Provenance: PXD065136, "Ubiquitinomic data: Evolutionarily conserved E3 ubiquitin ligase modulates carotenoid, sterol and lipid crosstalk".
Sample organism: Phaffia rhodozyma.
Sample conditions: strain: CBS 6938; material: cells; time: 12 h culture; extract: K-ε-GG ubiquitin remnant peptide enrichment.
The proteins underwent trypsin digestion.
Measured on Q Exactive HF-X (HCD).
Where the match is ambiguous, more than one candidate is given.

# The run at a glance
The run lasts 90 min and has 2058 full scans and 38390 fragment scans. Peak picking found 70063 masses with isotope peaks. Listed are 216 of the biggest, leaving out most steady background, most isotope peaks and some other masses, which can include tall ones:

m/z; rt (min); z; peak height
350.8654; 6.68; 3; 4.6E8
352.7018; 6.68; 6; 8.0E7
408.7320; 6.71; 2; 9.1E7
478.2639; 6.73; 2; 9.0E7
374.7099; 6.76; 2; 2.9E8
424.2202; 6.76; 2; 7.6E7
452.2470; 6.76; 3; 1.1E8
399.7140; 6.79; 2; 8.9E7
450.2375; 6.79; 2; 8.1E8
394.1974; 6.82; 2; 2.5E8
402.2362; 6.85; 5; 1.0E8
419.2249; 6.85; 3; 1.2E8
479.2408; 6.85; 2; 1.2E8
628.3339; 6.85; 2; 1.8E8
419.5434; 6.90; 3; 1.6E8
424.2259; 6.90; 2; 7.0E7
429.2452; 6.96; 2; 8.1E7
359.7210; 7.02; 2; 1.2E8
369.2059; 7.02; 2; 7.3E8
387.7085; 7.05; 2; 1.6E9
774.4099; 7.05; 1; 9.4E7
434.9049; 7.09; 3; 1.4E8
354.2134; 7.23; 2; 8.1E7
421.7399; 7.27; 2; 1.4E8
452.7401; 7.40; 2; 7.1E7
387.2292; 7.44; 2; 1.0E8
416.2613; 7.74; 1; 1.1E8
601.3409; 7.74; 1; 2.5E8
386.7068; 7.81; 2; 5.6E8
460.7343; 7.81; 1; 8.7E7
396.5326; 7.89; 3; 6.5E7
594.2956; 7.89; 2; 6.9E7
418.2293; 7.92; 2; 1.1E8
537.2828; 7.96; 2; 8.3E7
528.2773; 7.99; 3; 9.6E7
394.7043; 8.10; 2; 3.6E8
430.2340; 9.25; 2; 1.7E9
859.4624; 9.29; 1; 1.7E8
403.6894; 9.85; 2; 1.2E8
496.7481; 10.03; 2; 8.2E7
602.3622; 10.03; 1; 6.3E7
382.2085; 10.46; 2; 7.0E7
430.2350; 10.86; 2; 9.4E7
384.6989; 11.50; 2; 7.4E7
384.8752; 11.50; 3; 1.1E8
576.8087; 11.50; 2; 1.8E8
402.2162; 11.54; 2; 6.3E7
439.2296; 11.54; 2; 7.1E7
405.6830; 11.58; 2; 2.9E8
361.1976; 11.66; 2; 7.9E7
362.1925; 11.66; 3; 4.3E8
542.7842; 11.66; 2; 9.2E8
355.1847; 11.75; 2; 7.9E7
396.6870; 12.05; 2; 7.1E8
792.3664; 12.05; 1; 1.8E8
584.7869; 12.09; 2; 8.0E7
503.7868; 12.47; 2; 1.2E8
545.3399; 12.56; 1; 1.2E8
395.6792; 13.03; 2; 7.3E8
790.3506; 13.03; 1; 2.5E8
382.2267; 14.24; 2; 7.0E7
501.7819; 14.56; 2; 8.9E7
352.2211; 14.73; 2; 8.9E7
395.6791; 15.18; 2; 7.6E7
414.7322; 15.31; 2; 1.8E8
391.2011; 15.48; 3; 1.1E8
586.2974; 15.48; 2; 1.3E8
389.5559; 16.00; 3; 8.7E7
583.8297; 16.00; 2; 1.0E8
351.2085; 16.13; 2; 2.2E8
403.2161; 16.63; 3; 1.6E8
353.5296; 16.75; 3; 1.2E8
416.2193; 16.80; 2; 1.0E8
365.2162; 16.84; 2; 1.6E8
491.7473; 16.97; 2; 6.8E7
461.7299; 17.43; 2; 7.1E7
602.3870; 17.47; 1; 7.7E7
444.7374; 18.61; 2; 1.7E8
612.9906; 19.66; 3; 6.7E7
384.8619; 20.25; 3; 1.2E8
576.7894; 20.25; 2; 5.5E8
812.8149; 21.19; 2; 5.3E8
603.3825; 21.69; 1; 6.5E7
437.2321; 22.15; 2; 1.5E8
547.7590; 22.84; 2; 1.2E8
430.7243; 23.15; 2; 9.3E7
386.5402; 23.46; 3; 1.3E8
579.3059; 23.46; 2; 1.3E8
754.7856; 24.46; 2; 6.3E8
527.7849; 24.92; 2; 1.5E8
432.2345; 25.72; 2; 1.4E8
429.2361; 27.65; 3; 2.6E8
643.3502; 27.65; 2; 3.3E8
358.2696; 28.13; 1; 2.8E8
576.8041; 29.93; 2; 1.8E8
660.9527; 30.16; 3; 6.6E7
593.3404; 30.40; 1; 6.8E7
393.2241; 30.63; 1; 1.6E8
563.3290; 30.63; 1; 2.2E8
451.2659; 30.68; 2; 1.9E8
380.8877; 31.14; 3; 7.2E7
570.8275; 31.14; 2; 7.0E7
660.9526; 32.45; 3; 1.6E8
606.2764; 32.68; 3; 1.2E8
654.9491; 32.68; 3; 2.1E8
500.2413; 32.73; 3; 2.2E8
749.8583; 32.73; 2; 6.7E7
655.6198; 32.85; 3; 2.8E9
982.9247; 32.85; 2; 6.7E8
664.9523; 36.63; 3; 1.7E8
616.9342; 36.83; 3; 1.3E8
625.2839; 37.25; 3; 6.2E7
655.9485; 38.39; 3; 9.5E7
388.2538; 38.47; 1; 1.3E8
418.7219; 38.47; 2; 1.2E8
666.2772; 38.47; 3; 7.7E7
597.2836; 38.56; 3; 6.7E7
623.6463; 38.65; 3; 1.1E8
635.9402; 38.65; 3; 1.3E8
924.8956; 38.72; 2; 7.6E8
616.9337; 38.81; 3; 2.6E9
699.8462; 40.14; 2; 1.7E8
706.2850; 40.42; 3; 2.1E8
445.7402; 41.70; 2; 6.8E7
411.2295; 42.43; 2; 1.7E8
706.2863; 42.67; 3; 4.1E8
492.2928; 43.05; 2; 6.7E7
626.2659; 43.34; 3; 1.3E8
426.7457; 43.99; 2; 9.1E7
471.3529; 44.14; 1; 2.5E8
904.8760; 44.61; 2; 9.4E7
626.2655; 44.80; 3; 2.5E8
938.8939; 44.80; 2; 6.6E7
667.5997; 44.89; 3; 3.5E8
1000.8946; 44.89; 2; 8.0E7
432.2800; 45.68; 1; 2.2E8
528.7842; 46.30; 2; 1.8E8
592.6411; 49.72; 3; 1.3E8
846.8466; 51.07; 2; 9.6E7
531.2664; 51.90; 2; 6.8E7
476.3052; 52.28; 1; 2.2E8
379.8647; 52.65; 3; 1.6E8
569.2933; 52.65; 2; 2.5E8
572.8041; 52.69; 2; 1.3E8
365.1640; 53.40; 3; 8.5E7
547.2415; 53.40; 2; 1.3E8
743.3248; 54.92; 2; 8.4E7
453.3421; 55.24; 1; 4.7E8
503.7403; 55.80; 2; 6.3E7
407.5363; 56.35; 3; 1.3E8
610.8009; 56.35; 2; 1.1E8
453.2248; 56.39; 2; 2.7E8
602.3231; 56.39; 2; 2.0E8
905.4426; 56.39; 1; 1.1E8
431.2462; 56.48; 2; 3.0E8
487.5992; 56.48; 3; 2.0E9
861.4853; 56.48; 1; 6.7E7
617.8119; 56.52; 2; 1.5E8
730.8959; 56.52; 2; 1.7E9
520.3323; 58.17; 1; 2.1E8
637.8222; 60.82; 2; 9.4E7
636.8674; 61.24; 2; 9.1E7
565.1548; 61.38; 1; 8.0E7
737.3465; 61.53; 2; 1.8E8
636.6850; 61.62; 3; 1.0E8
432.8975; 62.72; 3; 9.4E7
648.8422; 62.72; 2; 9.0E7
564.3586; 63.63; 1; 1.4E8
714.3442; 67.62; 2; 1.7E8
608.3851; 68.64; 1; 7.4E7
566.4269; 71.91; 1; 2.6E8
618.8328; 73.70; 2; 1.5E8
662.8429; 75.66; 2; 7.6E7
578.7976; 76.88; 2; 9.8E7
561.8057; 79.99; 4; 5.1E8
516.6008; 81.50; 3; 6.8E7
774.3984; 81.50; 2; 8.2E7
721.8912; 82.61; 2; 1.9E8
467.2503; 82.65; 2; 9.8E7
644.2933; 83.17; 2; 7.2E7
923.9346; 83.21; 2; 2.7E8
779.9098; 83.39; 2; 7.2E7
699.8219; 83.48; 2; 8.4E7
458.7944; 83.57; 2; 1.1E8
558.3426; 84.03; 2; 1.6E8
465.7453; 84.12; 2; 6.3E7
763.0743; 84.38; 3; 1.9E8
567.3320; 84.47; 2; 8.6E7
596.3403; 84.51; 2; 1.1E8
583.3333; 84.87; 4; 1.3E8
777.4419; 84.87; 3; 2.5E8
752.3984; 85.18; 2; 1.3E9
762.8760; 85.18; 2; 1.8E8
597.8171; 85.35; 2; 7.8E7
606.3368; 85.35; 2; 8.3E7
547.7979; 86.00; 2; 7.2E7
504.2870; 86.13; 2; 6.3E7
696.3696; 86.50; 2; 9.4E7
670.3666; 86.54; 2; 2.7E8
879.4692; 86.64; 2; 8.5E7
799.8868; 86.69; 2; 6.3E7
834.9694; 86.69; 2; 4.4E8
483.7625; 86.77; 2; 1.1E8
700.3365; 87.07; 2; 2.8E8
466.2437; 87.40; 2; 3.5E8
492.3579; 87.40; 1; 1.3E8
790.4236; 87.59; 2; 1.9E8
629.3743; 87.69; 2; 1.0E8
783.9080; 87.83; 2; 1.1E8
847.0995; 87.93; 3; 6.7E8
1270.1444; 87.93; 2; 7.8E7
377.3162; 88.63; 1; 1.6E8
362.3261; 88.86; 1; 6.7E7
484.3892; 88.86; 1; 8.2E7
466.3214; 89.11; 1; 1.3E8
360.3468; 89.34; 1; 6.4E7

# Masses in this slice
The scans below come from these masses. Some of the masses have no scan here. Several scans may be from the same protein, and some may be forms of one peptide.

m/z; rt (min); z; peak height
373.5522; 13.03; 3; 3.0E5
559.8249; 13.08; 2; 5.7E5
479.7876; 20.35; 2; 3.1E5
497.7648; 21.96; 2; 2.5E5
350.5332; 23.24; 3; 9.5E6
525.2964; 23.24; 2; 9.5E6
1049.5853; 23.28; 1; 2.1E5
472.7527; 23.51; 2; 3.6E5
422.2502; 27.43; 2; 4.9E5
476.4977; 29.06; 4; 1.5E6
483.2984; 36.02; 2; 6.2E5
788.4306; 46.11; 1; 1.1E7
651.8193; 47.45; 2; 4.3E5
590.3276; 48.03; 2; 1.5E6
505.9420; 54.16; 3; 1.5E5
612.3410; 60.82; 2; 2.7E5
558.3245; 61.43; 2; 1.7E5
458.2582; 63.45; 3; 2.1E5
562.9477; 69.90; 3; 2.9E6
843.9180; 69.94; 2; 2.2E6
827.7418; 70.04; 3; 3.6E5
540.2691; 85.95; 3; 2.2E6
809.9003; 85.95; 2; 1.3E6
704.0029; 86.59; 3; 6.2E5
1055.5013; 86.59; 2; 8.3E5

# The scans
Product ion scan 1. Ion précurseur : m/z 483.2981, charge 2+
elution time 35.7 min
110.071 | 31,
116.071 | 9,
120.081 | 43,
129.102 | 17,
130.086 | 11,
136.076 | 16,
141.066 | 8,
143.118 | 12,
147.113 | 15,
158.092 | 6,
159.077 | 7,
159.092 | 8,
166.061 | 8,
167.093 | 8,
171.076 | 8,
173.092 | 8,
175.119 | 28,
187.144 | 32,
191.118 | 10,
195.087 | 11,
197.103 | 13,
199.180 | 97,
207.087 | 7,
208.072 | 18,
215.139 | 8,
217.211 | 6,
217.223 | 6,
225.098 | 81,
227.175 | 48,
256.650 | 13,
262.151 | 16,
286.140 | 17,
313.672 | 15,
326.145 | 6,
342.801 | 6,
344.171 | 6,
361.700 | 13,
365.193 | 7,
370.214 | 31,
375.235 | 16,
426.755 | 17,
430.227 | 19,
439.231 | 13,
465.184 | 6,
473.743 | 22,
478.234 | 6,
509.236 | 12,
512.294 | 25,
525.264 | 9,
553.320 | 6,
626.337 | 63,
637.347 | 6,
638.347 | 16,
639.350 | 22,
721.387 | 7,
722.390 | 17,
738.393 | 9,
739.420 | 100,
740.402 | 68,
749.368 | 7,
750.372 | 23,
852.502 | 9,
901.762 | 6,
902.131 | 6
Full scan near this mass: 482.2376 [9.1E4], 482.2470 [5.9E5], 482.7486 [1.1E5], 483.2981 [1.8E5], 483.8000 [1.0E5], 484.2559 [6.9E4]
Putative IDs:
1. LIINHLSR | firm
Source protein: CCT-theta (A0A0F7SXH2, Phaffia rhodozyma)
Matched peaks: {"Imm-H": 110.071, "y1-NH3": 158.092, "y1": 175.119, "a2": 199.180, "b2": 227.175, "y4^2": 256.650, "y2": 262.151, "y5^2": 313.672, "y6-NH3^2": 361.700, "internal INH": 365.193, "y6^2": 370.214, "y3": 375.235, "y7^2": 426.755, "y4": 512.294, "y5": 626.337, "y6-NH3": 722.390, "y6": 739.420, "y7": 852.502}
Likely co-fragmented peptide: SHTLYWR, 2+, precursor 481.75. Ions: b2 225.098, b3 326.145, b4 439.231, y4 637.347, y5 738.393

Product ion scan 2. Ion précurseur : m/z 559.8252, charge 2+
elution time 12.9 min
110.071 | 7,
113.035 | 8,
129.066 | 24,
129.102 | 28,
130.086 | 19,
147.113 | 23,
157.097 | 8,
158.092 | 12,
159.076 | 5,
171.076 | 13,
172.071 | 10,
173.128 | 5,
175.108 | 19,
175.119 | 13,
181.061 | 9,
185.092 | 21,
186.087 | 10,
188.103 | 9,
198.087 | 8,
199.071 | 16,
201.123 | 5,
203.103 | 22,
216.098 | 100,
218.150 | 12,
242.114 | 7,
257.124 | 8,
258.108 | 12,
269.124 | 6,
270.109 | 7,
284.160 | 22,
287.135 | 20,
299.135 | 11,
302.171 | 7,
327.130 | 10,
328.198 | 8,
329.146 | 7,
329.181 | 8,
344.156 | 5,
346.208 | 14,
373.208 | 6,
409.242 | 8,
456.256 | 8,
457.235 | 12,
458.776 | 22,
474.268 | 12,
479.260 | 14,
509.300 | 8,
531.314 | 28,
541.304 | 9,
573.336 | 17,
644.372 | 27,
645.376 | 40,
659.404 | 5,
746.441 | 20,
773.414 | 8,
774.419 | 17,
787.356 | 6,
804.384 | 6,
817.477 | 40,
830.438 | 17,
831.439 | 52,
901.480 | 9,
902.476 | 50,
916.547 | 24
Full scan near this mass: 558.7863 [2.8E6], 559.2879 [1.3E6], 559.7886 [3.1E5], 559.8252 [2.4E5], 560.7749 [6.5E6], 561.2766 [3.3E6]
Putative IDs:
1. TTVASKPSSLK | firm
Source protein: Apoptosis inhibitor IAP1 and related BIR domain proteins (A0A0F7SHN9, Phaffia rhodozyma)
Matched peaks: {"y1-H2O": 129.102, "y1-NH3": 130.086, "y1": 147.113, "a2": 175.108, "b2-H2O": 185.092, "b2": 203.103, "b3-H2O": 284.160, "b3": 302.171, "b4": 373.208, "y8^2": 409.242, "y9^2": 458.776, "y10^2": 509.300, "y5": 531.314, "y6": 659.404, "y7": 746.441, "y8": 817.477, "y9": 916.547}
Likely co-fragmented peptide: TNAGEAVQQAK, 2+, precursor 558.79. Ions: b2 216.098, y2 218.150, b3 287.135, b4 344.156, y3 346.208, y4 474.268, y5 573.336, y6 644.372, y7 773.414, y8 830.438, y9 901.480

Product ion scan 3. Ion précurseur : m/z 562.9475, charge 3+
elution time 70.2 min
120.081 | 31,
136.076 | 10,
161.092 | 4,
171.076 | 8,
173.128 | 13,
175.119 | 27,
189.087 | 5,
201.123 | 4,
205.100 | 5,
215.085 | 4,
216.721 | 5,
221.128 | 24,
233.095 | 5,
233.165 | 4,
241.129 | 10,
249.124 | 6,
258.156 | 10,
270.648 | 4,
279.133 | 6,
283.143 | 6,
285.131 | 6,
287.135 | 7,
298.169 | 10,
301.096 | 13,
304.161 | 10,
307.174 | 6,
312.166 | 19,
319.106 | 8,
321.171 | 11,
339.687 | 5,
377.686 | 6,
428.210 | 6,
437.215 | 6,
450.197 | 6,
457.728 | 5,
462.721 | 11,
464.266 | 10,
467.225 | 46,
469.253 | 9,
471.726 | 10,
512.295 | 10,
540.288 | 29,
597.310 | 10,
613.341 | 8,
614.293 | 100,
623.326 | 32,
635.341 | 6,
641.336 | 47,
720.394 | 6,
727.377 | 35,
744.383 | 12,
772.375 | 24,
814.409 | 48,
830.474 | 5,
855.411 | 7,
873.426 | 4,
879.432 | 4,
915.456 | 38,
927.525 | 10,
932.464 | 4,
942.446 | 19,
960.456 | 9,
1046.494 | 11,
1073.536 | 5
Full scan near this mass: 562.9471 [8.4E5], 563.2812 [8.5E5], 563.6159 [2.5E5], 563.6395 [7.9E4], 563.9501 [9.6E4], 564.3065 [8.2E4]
Putative IDs:
1. TRPNATMTSLFYER | firm
Source protein: Translation initiation factor eIF2B subunit gamma (A0A0F7SZ34, Phaffia rhodozyma)
Matched peaks: {"Imm-F": 120.081, "Imm-Y": 136.076, "internal TS-CO": 161.092, "internal TS-H2O": 171.076, "internal SL-CO": 173.128, "y1": 175.119, "internal TS": 189.087, "internal SL": 201.123, "internal TM-CO": 205.100, "internal TM-H2O": 215.085, "internal TM": 233.095, "b2-NH3": 241.129, "b2": 258.156, "b5^2": 270.648, "y2-NH3": 287.135, "y2": 304.161, "b6-H2O^2": 312.166, "b6^2": 321.171, "b7-H2O^2": 377.686, "b8-H2O^2": 428.210, "b8^2": 437.215, "y3-NH3": 450.197, "y3": 467.225, "b4": 469.253, "b9-H2O^2": 471.726, "a5": 512.295, "b5": 540.288, "a6": 613.341, "y4": 614.293, "b6-H2O": 623.326, "b6": 641.336, "y5": 727.377, "a7": 744.383, "b7": 772.375, "y6": 814.409, "b8-H2O": 855.411, "b8": 873.426, "y7": 915.456, "a9": 932.464, "b9-H2O": 942.446, "b9": 960.456, "y8": 1046.494, "b10": 1073.536}

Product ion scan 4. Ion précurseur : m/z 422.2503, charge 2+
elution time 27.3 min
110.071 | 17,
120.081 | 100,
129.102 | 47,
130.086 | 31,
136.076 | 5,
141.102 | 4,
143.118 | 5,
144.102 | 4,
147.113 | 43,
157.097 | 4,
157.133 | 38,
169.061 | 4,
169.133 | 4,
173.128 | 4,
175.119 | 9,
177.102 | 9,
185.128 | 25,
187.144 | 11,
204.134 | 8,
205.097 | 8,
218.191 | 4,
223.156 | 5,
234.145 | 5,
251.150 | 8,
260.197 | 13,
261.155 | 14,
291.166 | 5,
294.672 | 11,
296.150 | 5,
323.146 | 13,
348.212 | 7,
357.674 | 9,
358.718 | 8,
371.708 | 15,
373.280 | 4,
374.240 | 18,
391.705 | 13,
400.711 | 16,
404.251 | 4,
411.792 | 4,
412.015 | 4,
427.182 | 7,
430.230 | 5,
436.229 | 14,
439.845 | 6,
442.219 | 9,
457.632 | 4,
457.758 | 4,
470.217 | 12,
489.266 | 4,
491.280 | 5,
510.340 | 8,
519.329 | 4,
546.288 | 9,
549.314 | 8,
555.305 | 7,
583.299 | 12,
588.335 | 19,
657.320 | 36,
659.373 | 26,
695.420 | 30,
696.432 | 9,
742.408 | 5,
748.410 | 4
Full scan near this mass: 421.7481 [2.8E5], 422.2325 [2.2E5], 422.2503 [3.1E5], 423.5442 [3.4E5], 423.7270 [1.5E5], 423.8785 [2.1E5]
Putative IDs:
1. AIAPSIGSK | firm
Source protein: CCT-theta (A0A0F7SXH2, Phaffia rhodozyma)
Matched peaks: {"y1-H2O": 129.102, "y1-NH3": 130.086, "y1": 147.113, "a2": 157.133, "b2": 185.128, "y2": 234.145, "y3": 291.166, "y6^2": 294.672, "y4": 404.251, "y5": 491.280, "y6": 588.335, "y7": 659.373}
Likely co-fragmented peptide: FGQHILK, 2+, precursor 421.75. Ions: b2 205.097, y2 260.197, y3 373.280, b4 470.217, y4 510.340, b5 583.299, y6 695.420

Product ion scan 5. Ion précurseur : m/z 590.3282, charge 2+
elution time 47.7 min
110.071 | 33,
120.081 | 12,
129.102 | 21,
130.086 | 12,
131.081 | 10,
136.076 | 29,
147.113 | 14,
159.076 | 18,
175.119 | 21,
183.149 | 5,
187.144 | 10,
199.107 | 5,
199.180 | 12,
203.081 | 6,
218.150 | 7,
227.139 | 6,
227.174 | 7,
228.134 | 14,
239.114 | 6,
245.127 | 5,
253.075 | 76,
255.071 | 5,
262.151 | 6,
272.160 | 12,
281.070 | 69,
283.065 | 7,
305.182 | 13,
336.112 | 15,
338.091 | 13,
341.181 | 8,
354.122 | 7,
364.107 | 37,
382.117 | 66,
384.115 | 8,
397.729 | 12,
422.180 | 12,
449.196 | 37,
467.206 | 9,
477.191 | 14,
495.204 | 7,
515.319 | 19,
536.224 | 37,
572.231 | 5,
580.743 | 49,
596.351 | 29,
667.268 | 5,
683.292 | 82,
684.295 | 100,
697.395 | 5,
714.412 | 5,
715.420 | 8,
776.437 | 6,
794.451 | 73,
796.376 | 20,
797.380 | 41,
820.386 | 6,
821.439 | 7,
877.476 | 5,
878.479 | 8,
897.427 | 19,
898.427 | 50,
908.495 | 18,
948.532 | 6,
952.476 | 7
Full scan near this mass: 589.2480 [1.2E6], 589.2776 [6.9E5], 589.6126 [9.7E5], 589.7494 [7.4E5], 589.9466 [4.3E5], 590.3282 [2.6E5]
Putative IDs:
1. SALNPTPNPLR | firm
Source protein: Translation initiation factor eIF2B subunit gamma (A0A0F7SZ34, Phaffia rhodozyma)
Matched peaks: {"a2": 131.081, "b2": 159.076, "y1": 175.119, "b3": 272.160, "y7^2": 397.729, "y5": 596.351, "y6": 697.395, "y7-H2O": 776.437, "y7": 794.451, "y8": 908.495}

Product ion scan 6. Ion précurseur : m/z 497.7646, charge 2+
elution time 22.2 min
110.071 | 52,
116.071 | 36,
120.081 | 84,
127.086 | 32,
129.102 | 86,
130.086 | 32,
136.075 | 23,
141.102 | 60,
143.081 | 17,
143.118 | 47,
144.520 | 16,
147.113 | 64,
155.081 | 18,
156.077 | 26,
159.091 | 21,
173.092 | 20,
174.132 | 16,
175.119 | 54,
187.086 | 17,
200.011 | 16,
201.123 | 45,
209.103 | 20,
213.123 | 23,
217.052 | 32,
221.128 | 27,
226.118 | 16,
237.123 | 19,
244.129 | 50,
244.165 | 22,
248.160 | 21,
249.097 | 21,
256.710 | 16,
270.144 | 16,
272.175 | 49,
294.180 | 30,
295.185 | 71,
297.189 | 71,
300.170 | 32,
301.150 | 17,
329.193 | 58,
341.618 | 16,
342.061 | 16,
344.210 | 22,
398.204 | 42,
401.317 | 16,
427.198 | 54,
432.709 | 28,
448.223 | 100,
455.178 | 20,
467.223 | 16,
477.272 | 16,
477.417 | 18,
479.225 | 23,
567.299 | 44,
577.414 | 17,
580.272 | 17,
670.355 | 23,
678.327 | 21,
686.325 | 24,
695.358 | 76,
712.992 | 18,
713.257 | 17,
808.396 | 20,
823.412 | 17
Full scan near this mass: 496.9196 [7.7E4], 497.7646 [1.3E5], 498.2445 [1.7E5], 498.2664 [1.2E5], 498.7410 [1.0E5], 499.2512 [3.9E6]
Putative IDs:
1. LWQTHPGR | good
Source protein: Serine-threonine kinase receptor-associated protein (A0A0F7STB8, Phaffia rhodozyma)
Matched peaks: {"Imm-H": 110.071, "Imm-W": 159.091, "y1": 175.119, "a2": 272.175, "b2": 300.170, "y3": 329.193, "y7-NH3^2": 432.709, "y5": 567.299, "y6-NH3": 678.327, "y6": 695.358}

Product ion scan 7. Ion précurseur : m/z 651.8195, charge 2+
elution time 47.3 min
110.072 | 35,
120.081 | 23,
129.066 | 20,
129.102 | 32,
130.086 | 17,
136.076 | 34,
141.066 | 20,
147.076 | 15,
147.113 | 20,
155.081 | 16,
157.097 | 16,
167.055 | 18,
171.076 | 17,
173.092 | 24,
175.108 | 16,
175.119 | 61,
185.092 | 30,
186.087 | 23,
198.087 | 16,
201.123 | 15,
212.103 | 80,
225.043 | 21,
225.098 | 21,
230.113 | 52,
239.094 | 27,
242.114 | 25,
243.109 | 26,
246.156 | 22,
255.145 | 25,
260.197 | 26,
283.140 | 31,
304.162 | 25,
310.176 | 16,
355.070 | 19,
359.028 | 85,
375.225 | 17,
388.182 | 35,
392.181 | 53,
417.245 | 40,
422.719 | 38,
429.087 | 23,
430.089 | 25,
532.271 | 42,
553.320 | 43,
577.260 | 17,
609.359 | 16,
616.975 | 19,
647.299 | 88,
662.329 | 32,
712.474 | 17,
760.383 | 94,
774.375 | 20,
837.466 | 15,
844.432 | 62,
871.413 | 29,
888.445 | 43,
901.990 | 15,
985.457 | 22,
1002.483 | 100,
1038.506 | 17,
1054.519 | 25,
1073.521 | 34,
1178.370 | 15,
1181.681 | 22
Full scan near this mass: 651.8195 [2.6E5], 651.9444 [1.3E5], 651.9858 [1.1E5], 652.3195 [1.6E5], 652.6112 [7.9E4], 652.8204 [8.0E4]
Putative IDs:
1. GATANQLDDLER | firm
Source protein: CCT-theta (A0A0F7SXH2, Phaffia rhodozyma)
Matched peaks: {"b2": 129.066, "y1": 175.119, "b3-H2O": 212.103, "b3": 230.113, "b4-H2O": 283.140, "y2": 304.162, "y3": 417.245, "y4": 532.271, "y5": 647.299, "y6": 760.383, "y7-NH3": 871.413, "y7": 888.445, "y8-NH3": 985.457, "y8": 1002.483, "y9": 1073.521}

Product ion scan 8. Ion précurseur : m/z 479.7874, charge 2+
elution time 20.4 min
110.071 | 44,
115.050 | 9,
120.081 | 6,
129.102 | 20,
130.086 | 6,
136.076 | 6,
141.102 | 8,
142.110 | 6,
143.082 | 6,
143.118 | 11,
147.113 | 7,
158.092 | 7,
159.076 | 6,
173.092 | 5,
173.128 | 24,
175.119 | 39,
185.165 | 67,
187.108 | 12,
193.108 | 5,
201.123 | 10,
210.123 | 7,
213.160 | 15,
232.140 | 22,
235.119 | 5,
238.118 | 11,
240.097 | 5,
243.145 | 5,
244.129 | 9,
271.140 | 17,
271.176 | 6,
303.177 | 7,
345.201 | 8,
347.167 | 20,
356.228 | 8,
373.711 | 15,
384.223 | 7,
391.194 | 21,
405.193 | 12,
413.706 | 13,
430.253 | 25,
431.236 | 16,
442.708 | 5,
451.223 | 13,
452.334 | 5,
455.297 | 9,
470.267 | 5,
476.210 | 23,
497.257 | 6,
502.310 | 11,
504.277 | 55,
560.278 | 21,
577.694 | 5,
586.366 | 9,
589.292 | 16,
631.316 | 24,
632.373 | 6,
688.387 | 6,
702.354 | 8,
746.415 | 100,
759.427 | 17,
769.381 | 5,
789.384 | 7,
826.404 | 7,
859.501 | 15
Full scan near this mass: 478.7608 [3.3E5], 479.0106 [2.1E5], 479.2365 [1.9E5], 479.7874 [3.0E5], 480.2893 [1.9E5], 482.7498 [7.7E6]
Putative IDs:
1. VIK[+114.0429]LSER | firm
Source protein: NADH-dehydrogenase (Ubiquinone) (A0A0F7SJS9, Phaffia rhodozyma)
Matched peaks: {"y1-NH3": 158.092, "internal LS-CO": 173.128, "y1": 175.119, "a2": 185.165, "internal LS": 201.123, "b2": 213.160, "y4-NH3^2": 244.129, "internal IK[+114.0429]": 356.228, "y5^2": 373.711, "y3": 391.194, "y6^2": 430.253, "b3": 455.297, "y4": 504.277, "y5": 746.415, "y6": 859.501}

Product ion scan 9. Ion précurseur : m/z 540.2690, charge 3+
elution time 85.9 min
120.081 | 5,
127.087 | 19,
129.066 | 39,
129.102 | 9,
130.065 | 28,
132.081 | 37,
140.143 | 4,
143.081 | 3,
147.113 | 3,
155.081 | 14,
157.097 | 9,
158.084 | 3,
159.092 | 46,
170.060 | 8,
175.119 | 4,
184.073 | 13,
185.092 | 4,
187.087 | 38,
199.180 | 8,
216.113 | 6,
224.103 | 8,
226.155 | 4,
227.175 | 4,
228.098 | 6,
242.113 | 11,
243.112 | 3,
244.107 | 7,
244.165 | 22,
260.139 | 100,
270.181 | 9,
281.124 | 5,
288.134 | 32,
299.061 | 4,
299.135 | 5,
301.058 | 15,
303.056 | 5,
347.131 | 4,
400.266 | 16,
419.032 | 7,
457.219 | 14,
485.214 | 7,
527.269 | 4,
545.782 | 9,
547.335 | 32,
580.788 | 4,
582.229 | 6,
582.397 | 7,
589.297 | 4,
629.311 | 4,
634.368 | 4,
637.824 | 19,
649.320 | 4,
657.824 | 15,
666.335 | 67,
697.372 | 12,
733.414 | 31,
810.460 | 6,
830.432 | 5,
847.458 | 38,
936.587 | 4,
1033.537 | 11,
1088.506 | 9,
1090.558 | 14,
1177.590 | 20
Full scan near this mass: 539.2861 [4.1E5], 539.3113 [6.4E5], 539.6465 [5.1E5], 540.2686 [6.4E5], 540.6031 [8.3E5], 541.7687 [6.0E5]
Putative IDs:
1. TWGPSGWNWFRPK | firm
Source protein: Serine-threonine kinase receptor-associated protein (A0A0F7STB8, Phaffia rhodozyma)
Matched peaks: {"Imm-F": 120.081, "internal GP-CO": 127.087, "y1-H2O": 129.102, "y1": 147.113, "internal GP": 155.081, "internal PS-CO": 157.097, "Imm-W": 159.092, "internal PS": 185.092, "internal WG-CO": 216.113, "internal GPS-H2O": 224.103, "y2-H2O": 226.155, "internal GPS": 242.113, "internal WG": 244.107, "y2": 244.165, "a2": 260.139, "b2": 288.134, "internal GPSG": 299.135, "y3": 400.266, "y8^2": 545.782, "y4": 547.335, "y9-NH3^2": 580.788, "y9^2": 589.297, "y10-NH3^2": 629.311, "y10^2": 637.824, "y11-NH3^2": 657.824, "y11^2": 666.335, "y5": 733.414, "y6-NH3": 830.432, "y6": 847.458, "y7": 1033.537, "y8": 1090.558, "y9": 1177.590}

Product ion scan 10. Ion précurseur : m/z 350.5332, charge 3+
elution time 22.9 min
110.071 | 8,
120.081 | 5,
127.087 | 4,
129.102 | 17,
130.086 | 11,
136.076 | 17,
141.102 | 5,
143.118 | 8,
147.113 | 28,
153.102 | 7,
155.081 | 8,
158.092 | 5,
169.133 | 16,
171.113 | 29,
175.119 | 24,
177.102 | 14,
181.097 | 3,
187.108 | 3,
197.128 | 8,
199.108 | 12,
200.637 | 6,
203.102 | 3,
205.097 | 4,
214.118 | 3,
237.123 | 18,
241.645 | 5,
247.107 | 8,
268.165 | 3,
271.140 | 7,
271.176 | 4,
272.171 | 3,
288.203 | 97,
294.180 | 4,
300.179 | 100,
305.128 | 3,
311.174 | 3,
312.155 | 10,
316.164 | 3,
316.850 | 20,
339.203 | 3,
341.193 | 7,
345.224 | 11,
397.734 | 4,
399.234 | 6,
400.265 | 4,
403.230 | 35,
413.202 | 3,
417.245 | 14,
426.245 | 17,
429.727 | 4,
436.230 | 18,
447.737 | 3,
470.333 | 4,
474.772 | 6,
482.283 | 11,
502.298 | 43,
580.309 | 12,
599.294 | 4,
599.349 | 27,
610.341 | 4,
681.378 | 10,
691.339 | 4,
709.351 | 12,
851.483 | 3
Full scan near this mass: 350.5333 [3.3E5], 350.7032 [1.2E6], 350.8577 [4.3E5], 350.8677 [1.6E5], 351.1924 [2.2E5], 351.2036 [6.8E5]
Putative IDs:
1. TPGLAQHGIR | firm
Source protein: CCT-theta (A0A0F7SXH2, Phaffia rhodozyma)
Matched peaks: {"Imm-H": 110.071, "y1-NH3": 158.092, "a2": 171.113, "y1": 175.119, "b2-H2O": 181.097, "b2": 199.108, "y4^2": 241.645, "internal PGL": 268.165, "y2-NH3": 271.176, "y2": 288.203, "y9^3": 316.850, "internal PGLA": 339.203, "y6^2": 341.193, "y3": 345.224, "y7^2": 397.734, "y8^2": 426.245, "b9-NH3^2": 429.727, "internal QHGI": 436.230, "y9^2": 474.772, "y4": 482.283, "y5": 610.341, "y6": 681.378, "y8": 851.483}

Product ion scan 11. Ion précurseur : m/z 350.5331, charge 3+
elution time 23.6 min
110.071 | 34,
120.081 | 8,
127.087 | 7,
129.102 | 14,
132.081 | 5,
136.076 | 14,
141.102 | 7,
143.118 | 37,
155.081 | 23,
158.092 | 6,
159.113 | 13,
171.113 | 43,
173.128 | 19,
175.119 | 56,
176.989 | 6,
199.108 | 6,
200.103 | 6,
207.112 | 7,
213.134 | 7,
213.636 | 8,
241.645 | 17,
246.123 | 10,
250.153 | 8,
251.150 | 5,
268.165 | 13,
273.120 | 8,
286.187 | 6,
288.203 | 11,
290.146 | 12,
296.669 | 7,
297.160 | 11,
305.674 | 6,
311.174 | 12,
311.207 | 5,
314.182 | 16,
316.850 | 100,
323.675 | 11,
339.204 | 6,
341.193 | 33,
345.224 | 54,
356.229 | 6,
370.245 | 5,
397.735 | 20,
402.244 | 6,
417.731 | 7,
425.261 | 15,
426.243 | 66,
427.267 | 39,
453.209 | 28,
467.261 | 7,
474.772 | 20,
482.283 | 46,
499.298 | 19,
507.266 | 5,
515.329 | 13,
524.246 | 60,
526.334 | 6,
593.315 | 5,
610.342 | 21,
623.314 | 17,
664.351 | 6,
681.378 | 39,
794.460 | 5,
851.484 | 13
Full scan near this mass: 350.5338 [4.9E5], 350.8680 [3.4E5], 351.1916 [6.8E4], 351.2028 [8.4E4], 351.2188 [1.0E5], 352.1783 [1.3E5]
Same precursor as scan 10. Shared peaks include that scan's y5, y6, y6^2, y7^2, y8, y8^2, y9^2 and y9^3.
Putative IDs:
1. TPGLAQHGIR | firm
Source protein: CCT-theta (A0A0F7SXH2, Phaffia rhodozyma)
Matched peaks: {"Imm-H": 110.071, "internal PG-CO": 127.087, "internal PG": 155.081, "y1-NH3": 158.092, "a2": 171.113, "y1": 175.119, "b2": 199.108, "internal AQ": 200.103, "y4^2": 241.645, "internal PGL": 268.165, "y2": 288.203, "y5-NH3^2": 297.160, "y5^2": 305.674, "y9^3": 316.850, "internal PGLA": 339.204, "y6^2": 341.193, "y3": 345.224, "y7^2": 397.735, "y8-NH3^2": 417.731, "y8^2": 426.243, "internal PGLAQ": 467.261, "y9^2": 474.772, "y4": 482.283, "y5-NH3": 593.315, "y5": 610.342, "y6-NH3": 664.351, "y6": 681.378, "y7": 794.460, "y8": 851.484}

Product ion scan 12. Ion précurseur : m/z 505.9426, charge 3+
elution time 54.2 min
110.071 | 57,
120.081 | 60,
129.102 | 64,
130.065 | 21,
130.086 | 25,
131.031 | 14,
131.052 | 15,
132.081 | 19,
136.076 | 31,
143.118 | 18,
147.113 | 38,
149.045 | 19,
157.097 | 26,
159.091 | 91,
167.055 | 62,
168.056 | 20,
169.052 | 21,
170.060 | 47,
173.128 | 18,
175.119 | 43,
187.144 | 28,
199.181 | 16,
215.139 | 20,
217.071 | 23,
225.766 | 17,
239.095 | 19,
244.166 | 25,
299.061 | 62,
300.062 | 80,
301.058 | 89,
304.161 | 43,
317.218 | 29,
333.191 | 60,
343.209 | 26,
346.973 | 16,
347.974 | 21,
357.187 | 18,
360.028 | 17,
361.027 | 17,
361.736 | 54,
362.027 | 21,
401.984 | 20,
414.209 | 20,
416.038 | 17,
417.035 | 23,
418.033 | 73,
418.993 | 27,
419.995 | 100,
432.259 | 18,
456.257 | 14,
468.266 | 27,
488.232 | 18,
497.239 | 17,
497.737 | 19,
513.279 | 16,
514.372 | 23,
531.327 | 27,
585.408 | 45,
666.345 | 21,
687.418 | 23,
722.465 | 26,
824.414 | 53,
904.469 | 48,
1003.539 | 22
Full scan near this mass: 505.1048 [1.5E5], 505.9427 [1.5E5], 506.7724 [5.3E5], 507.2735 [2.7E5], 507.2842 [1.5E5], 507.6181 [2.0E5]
Putative IDs:
1. VGGGK[+114.0429]VGC[+57.0215]GVVVWK | firm
Source protein: Translation initiation factor eIF2B subunit gamma (A0A0F7SZ34, Phaffia rhodozyma)
Matched peaks: {"a2": 129.102, "y1-NH3": 130.086, "y1": 147.113, "b2": 157.097, "Imm-W": 159.091, "y2": 333.191, "internal GGK[+114.0429]": 357.187, "internal GGGK[+114.0429]": 414.209, "y3": 432.259, "internal GGK[+114.0429]V": 456.257, "b5": 513.279, "y4": 531.327, "y6": 687.418, "y8": 904.469, "y9": 1003.539}

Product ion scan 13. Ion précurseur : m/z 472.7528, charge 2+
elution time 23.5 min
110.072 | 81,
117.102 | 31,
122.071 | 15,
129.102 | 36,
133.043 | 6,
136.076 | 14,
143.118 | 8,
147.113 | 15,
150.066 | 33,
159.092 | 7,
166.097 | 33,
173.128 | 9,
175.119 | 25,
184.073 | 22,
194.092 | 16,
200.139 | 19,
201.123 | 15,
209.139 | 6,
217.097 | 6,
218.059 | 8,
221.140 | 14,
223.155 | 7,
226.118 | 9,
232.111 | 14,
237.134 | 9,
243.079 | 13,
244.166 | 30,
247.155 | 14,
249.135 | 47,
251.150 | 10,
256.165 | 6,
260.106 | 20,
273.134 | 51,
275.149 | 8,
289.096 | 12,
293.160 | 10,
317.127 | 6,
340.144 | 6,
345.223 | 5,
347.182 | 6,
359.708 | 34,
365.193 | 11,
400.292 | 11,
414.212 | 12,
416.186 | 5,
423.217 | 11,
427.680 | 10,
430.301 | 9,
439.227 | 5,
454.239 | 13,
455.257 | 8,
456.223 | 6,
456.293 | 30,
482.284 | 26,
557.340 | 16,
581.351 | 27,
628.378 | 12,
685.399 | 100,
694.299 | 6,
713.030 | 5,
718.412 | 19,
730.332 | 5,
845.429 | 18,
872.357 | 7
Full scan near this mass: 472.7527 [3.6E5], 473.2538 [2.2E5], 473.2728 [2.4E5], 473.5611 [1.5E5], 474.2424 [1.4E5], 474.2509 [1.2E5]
Putative IDs:
1. VC[+57.0215]GATPLAR | firm
Source protein: CCT-theta (A0A0F7SXH2, Phaffia rhodozyma)
Matched peaks: {"Imm-C(cam)": 133.043, "y1": 175.119, "a2": 232.111, "b2": 260.106, "internal C[+57.0215]GA": 289.096, "b3": 317.127, "y8-H2O^2": 414.212, "y8^2": 423.217, "y4": 456.293, "y5": 557.340, "y6": 628.378, "y7": 685.399, "y8": 845.429}
Likely co-fragmented peptide: NLHVHLGR, 2+, precursor 473.27. Ions: y3 345.223, b3 365.193, y4 482.284, y5 581.351, y6 718.412

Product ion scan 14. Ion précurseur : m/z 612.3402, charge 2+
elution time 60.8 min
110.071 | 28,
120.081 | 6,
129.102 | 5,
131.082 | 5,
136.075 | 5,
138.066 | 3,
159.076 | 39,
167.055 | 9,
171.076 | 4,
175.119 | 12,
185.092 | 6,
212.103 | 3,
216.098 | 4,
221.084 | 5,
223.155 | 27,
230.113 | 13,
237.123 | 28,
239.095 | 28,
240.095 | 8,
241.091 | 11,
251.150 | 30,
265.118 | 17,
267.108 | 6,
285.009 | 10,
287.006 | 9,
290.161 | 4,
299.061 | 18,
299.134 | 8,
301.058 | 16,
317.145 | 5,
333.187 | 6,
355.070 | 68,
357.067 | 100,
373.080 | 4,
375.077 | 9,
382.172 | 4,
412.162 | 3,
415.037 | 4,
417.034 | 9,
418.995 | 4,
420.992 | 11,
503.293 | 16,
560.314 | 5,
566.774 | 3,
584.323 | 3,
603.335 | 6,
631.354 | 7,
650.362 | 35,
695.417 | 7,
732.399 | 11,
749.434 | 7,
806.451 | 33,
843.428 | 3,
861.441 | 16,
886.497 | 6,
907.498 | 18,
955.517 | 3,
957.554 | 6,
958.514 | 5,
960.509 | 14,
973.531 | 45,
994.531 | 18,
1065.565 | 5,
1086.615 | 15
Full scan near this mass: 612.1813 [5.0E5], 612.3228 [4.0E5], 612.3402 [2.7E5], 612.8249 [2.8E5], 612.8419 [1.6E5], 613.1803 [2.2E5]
Putative IDs:
1. HLSGLEEAVLR | fair
Source protein: CCT-theta (A0A0F7SXH2, Phaffia rhodozyma), if the peptide is right
Matched peaks: {"Imm-H": 110.071, "y1": 175.119, "a2": 223.155, "b2": 251.150, "precursor-H2O^2": 603.335, "y8": 886.497, "y9-H2O": 955.517, "y9": 973.531, "y10": 1086.615}
Likely co-fragmented peptide: TGASTGVFGLSAR, 2+, precursor 612.32. Ions: b2 159.076, b3 230.113, b4 317.145, y3 333.187, y5 503.293, y6 650.362, y7 749.434, y8 806.451, y9 907.498, y10 994.531, y11 1065.565

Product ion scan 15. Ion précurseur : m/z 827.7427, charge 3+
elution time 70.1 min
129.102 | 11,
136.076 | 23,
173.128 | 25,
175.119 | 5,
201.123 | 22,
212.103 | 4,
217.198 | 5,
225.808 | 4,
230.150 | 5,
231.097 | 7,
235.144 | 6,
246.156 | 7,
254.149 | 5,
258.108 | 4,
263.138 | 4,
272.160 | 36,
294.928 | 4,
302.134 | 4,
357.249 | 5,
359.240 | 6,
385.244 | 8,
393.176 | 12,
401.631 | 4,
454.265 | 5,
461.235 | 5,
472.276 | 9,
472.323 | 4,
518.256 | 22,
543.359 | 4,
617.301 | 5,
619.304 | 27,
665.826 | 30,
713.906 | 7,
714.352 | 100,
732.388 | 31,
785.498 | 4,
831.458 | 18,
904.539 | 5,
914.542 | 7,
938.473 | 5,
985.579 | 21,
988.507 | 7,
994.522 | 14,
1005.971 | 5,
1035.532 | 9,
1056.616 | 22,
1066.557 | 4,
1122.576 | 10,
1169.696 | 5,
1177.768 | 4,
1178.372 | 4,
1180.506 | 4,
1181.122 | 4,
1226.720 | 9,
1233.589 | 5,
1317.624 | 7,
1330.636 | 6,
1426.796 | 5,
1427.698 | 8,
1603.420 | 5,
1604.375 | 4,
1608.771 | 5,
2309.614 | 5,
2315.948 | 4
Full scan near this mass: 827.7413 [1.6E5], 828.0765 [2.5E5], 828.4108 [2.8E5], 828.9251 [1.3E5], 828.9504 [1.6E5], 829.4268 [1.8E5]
Putative IDs:
1. TVALSPSTSANSNEGAYVLTGGQEK | good
Source protein: Serine-threonine kinase receptor-associated protein (A0A0F7STB8, Phaffia rhodozyma)
Matched peaks: {"y1-H2O": 129.102, "Imm-Y": 136.076, "a2": 173.128, "b2": 201.123, "b3-H2O": 254.149, "internal EGA": 258.108, "b3": 272.160, "a4": 357.249, "b4": 385.244, "b5-H2O": 454.265, "y4": 461.235, "b5": 472.276, "y5": 518.256, "y6": 619.304, "y7": 732.388, "y8": 831.458, "y9": 994.522, "y11": 1122.576}

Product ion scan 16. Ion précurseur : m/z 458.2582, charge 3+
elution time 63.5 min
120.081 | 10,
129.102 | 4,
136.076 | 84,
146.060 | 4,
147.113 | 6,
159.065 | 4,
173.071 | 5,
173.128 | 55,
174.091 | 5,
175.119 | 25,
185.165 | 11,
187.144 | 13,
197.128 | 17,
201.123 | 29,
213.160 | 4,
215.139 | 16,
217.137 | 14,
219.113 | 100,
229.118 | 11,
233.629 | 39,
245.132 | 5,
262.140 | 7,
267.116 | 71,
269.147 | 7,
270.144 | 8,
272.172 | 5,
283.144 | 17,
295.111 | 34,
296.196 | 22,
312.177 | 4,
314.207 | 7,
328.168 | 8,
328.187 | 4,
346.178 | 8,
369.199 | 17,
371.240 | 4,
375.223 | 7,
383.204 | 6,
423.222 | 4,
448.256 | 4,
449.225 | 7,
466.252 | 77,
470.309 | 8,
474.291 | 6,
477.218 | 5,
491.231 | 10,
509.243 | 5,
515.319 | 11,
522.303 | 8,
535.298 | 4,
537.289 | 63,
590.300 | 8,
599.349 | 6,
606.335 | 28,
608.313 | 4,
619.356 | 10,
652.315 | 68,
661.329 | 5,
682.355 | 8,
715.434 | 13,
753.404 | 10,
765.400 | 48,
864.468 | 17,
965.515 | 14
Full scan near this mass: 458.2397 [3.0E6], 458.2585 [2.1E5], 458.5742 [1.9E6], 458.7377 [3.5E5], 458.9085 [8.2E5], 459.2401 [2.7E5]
Putative IDs:
1. K[+114.0429]FAEALEVVPR | good
Source protein: CCT-theta (A0A0F7SXH2, Phaffia rhodozyma)
Matched peaks: {"Imm-F": 120.081, "y1": 175.119, "y2": 272.172, "y3": 371.240, "y4": 470.309, "y5": 599.349, "b5": 661.329}

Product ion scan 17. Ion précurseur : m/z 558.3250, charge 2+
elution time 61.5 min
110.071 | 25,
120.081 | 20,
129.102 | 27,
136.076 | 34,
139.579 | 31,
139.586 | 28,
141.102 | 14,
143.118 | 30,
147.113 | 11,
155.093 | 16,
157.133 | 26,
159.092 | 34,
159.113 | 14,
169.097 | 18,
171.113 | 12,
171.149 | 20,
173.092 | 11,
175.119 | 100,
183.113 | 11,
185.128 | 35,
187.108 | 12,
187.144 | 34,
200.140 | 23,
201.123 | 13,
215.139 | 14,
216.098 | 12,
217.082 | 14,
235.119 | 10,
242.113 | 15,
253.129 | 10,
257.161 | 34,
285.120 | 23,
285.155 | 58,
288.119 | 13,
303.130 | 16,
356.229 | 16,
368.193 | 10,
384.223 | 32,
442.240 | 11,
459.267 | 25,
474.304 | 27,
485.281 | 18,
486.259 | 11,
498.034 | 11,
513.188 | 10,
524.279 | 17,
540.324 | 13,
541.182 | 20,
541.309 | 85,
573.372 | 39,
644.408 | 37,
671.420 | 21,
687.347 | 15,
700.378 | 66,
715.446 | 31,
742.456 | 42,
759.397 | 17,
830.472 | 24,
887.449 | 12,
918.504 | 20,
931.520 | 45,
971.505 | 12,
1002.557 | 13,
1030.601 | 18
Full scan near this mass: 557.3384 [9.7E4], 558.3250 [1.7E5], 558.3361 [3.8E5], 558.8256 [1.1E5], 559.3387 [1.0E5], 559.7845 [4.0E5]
Putative IDs:
1. LATDAAVSVLR | firm
Source protein: CCT-theta (A0A0F7SXH2, Phaffia rhodozyma)
Matched peaks: {"a2": 157.133, "y1": 175.119, "b2": 185.128, "internal ATD": 288.119, "y4": 474.304, "y5": 573.372, "y6": 644.408, "y7": 715.446, "y8": 830.472, "y9": 931.520, "y10": 1002.557}

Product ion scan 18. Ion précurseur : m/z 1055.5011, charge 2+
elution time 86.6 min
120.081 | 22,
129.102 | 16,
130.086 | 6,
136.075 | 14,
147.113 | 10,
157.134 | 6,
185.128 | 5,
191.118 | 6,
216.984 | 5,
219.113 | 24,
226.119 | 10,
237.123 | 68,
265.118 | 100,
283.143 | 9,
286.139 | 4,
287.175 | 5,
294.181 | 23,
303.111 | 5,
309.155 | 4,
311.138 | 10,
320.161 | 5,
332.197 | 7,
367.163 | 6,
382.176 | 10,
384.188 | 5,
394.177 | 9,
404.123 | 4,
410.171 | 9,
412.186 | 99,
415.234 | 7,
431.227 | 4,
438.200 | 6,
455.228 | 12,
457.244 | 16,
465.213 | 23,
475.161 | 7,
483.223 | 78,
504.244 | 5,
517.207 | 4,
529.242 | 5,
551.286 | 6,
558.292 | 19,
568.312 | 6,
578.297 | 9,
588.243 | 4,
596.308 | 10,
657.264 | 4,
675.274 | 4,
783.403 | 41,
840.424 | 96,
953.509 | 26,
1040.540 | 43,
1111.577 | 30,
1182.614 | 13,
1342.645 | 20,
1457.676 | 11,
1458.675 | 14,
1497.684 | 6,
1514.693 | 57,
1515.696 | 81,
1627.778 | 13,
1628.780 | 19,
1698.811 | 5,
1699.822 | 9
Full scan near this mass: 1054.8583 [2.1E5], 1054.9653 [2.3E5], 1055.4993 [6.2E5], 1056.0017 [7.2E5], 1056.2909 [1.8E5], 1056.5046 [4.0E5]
Putative IDs:
1. TYFAIGDC[+57.0215]AASLGPQTYFK | firm
Source protein: NADH-dehydrogenase (Ubiquinone) (A0A0F7SJS9, Phaffia rhodozyma)
Matched peaks: {"Imm-F": 120.081, "y1-H2O": 129.102, "y1-NH3": 130.086, "Imm-Y": 136.075, "y1": 147.113, "internal AI-CO": 157.134, "internal AI": 185.128, "internal FA-CO": 191.118, "internal FA": 219.113, "internal PQ": 226.119, "a2": 237.123, "b2": 265.118, "internal YF-CO": 283.143, "internal IGD": 286.139, "y2": 294.181, "internal C[+57.0215]AA": 303.111, "internal YF": 311.138, "internal FAI": 332.197, "internal YFA": 382.176, "a3": 384.188, "b3-H2O": 394.177, "internal GDC[+57.0215]A": 404.123, "b3": 412.186, "a4": 455.228, "y3": 457.244, "b4-H2O": 465.213, "b4": 483.223, "y4": 558.292, "a5": 568.312, "b5-H2O": 578.297, "b5": 596.308, "y6": 783.403, "y7": 840.424, "y8": 953.509, "y9": 1040.540, "y10": 1111.577, "y11": 1182.614, "y12": 1342.645, "y13": 1457.676, "y13 13C": 1458.675, "y14": 1514.693, "y14 13C": 1515.696, "y15": 1627.778, "y15 13C": 1628.780, "y16": 1698.811, "y16 13C": 1699.822}

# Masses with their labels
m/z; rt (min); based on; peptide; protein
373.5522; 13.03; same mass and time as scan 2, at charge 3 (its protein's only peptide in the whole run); TTVASKPSSLK; Apoptosis inhibitor IAP1 and related BIR domain proteins (A0A0F7SHN9) (rests on one peptide)
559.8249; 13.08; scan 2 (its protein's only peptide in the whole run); TTVASKPSSLK; Apoptosis inhibitor IAP1 and related BIR domain proteins (A0A0F7SHN9) (rests on one peptide)
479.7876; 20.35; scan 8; VIK[+114.0429]LSER; NADH-dehydrogenase (Ubiquinone) (A0A0F7SJS9)
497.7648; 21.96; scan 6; LWQTHPGR; Serine-threonine kinase receptor-associated protein (A0A0F7STB8)
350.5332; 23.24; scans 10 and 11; TPGLAQHGIR; CCT-theta (A0A0F7SXH2)
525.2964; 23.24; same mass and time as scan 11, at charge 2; TPGLAQHGIR; CCT-theta (A0A0F7SXH2)
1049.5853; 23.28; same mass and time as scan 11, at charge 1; TPGLAQHGIR; CCT-theta (A0A0F7SXH2)
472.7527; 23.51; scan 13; VC[+57.0215]GATPLAR; CCT-theta (A0A0F7SXH2)
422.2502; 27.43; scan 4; AIAPSIGSK; CCT-theta (A0A0F7SXH2)
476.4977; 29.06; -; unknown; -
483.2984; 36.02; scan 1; LIINHLSR; CCT-theta (A0A0F7SXH2)
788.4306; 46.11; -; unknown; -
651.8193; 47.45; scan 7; GATANQLDDLER; CCT-theta (A0A0F7SXH2)
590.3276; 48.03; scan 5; SALNPTPNPLR; Translation initiation factor eIF2B subunit gamma (A0A0F7SZ34)
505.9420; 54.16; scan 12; VGGGK[+114.0429]VGC[+57.0215]GVVVWK; Translation initiation factor eIF2B subunit gamma (A0A0F7SZ34)
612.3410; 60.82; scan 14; HLSGLEEAVLR (uncertain); CCT-theta (A0A0F7SXH2), if the peptide is right
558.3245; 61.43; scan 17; LATDAAVSVLR; CCT-theta (A0A0F7SXH2)
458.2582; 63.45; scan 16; K[+114.0429]FAEALEVVPR; CCT-theta (A0A0F7SXH2)
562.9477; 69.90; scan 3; TRPNATMTSLFYER; Translation initiation factor eIF2B subunit gamma (A0A0F7SZ34)
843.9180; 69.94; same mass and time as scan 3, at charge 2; TRPNATMTSLFYER; Translation initiation factor eIF2B subunit gamma (A0A0F7SZ34)
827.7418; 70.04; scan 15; TVALSPSTSANSNEGAYVLTGGQEK; Serine-threonine kinase receptor-associated protein (A0A0F7STB8)
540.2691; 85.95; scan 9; TWGPSGWNWFRPK; Serine-threonine kinase receptor-associated protein (A0A0F7STB8)
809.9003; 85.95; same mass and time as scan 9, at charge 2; TWGPSGWNWFRPK; Serine-threonine kinase receptor-associated protein (A0A0F7STB8)
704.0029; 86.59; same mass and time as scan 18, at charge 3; TYFAIGDC[+57.0215]AASLGPQTYFK; NADH-dehydrogenase (Ubiquinone) (A0A0F7SJS9)
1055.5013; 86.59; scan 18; TYFAIGDC[+57.0215]AASLGPQTYFK; NADH-dehydrogenase (Ubiquinone) (A0A0F7SJS9)

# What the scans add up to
- Scans 1, 4, 7, 10, 11, 13, 16 and 17: 7 peptides of CCT-theta (A0A0F7SXH2, Phaffia rhodozyma). These scans cover residues 53-60, 161-169, 326-334, 379-390, 430-450 and 510-520 of its 544 residues. Scan 14 may belong here too.
- Scans 3, 5 and 12: 3 peptides of Translation initiation factor eIF2B subunit gamma (A0A0F7SZ34, Phaffia rhodozyma). These scans cover residues 175-188, 290-300 and 369-382 of its 528 residues.
- Scans 6, 9 and 15: 3 peptides of Serine-threonine kinase receptor-associated protein (A0A0F7STB8, Phaffia rhodozyma). These scans cover residues 108-132, 316-323 and 871-883 of its 1097 residues.
- Scans 8 and 18: 2 peptides of NADH-dehydrogenase (Ubiquinone) (A0A0F7SJS9, Phaffia rhodozyma). These scans cover residues 90-96 and 295-313 of its 420 residues.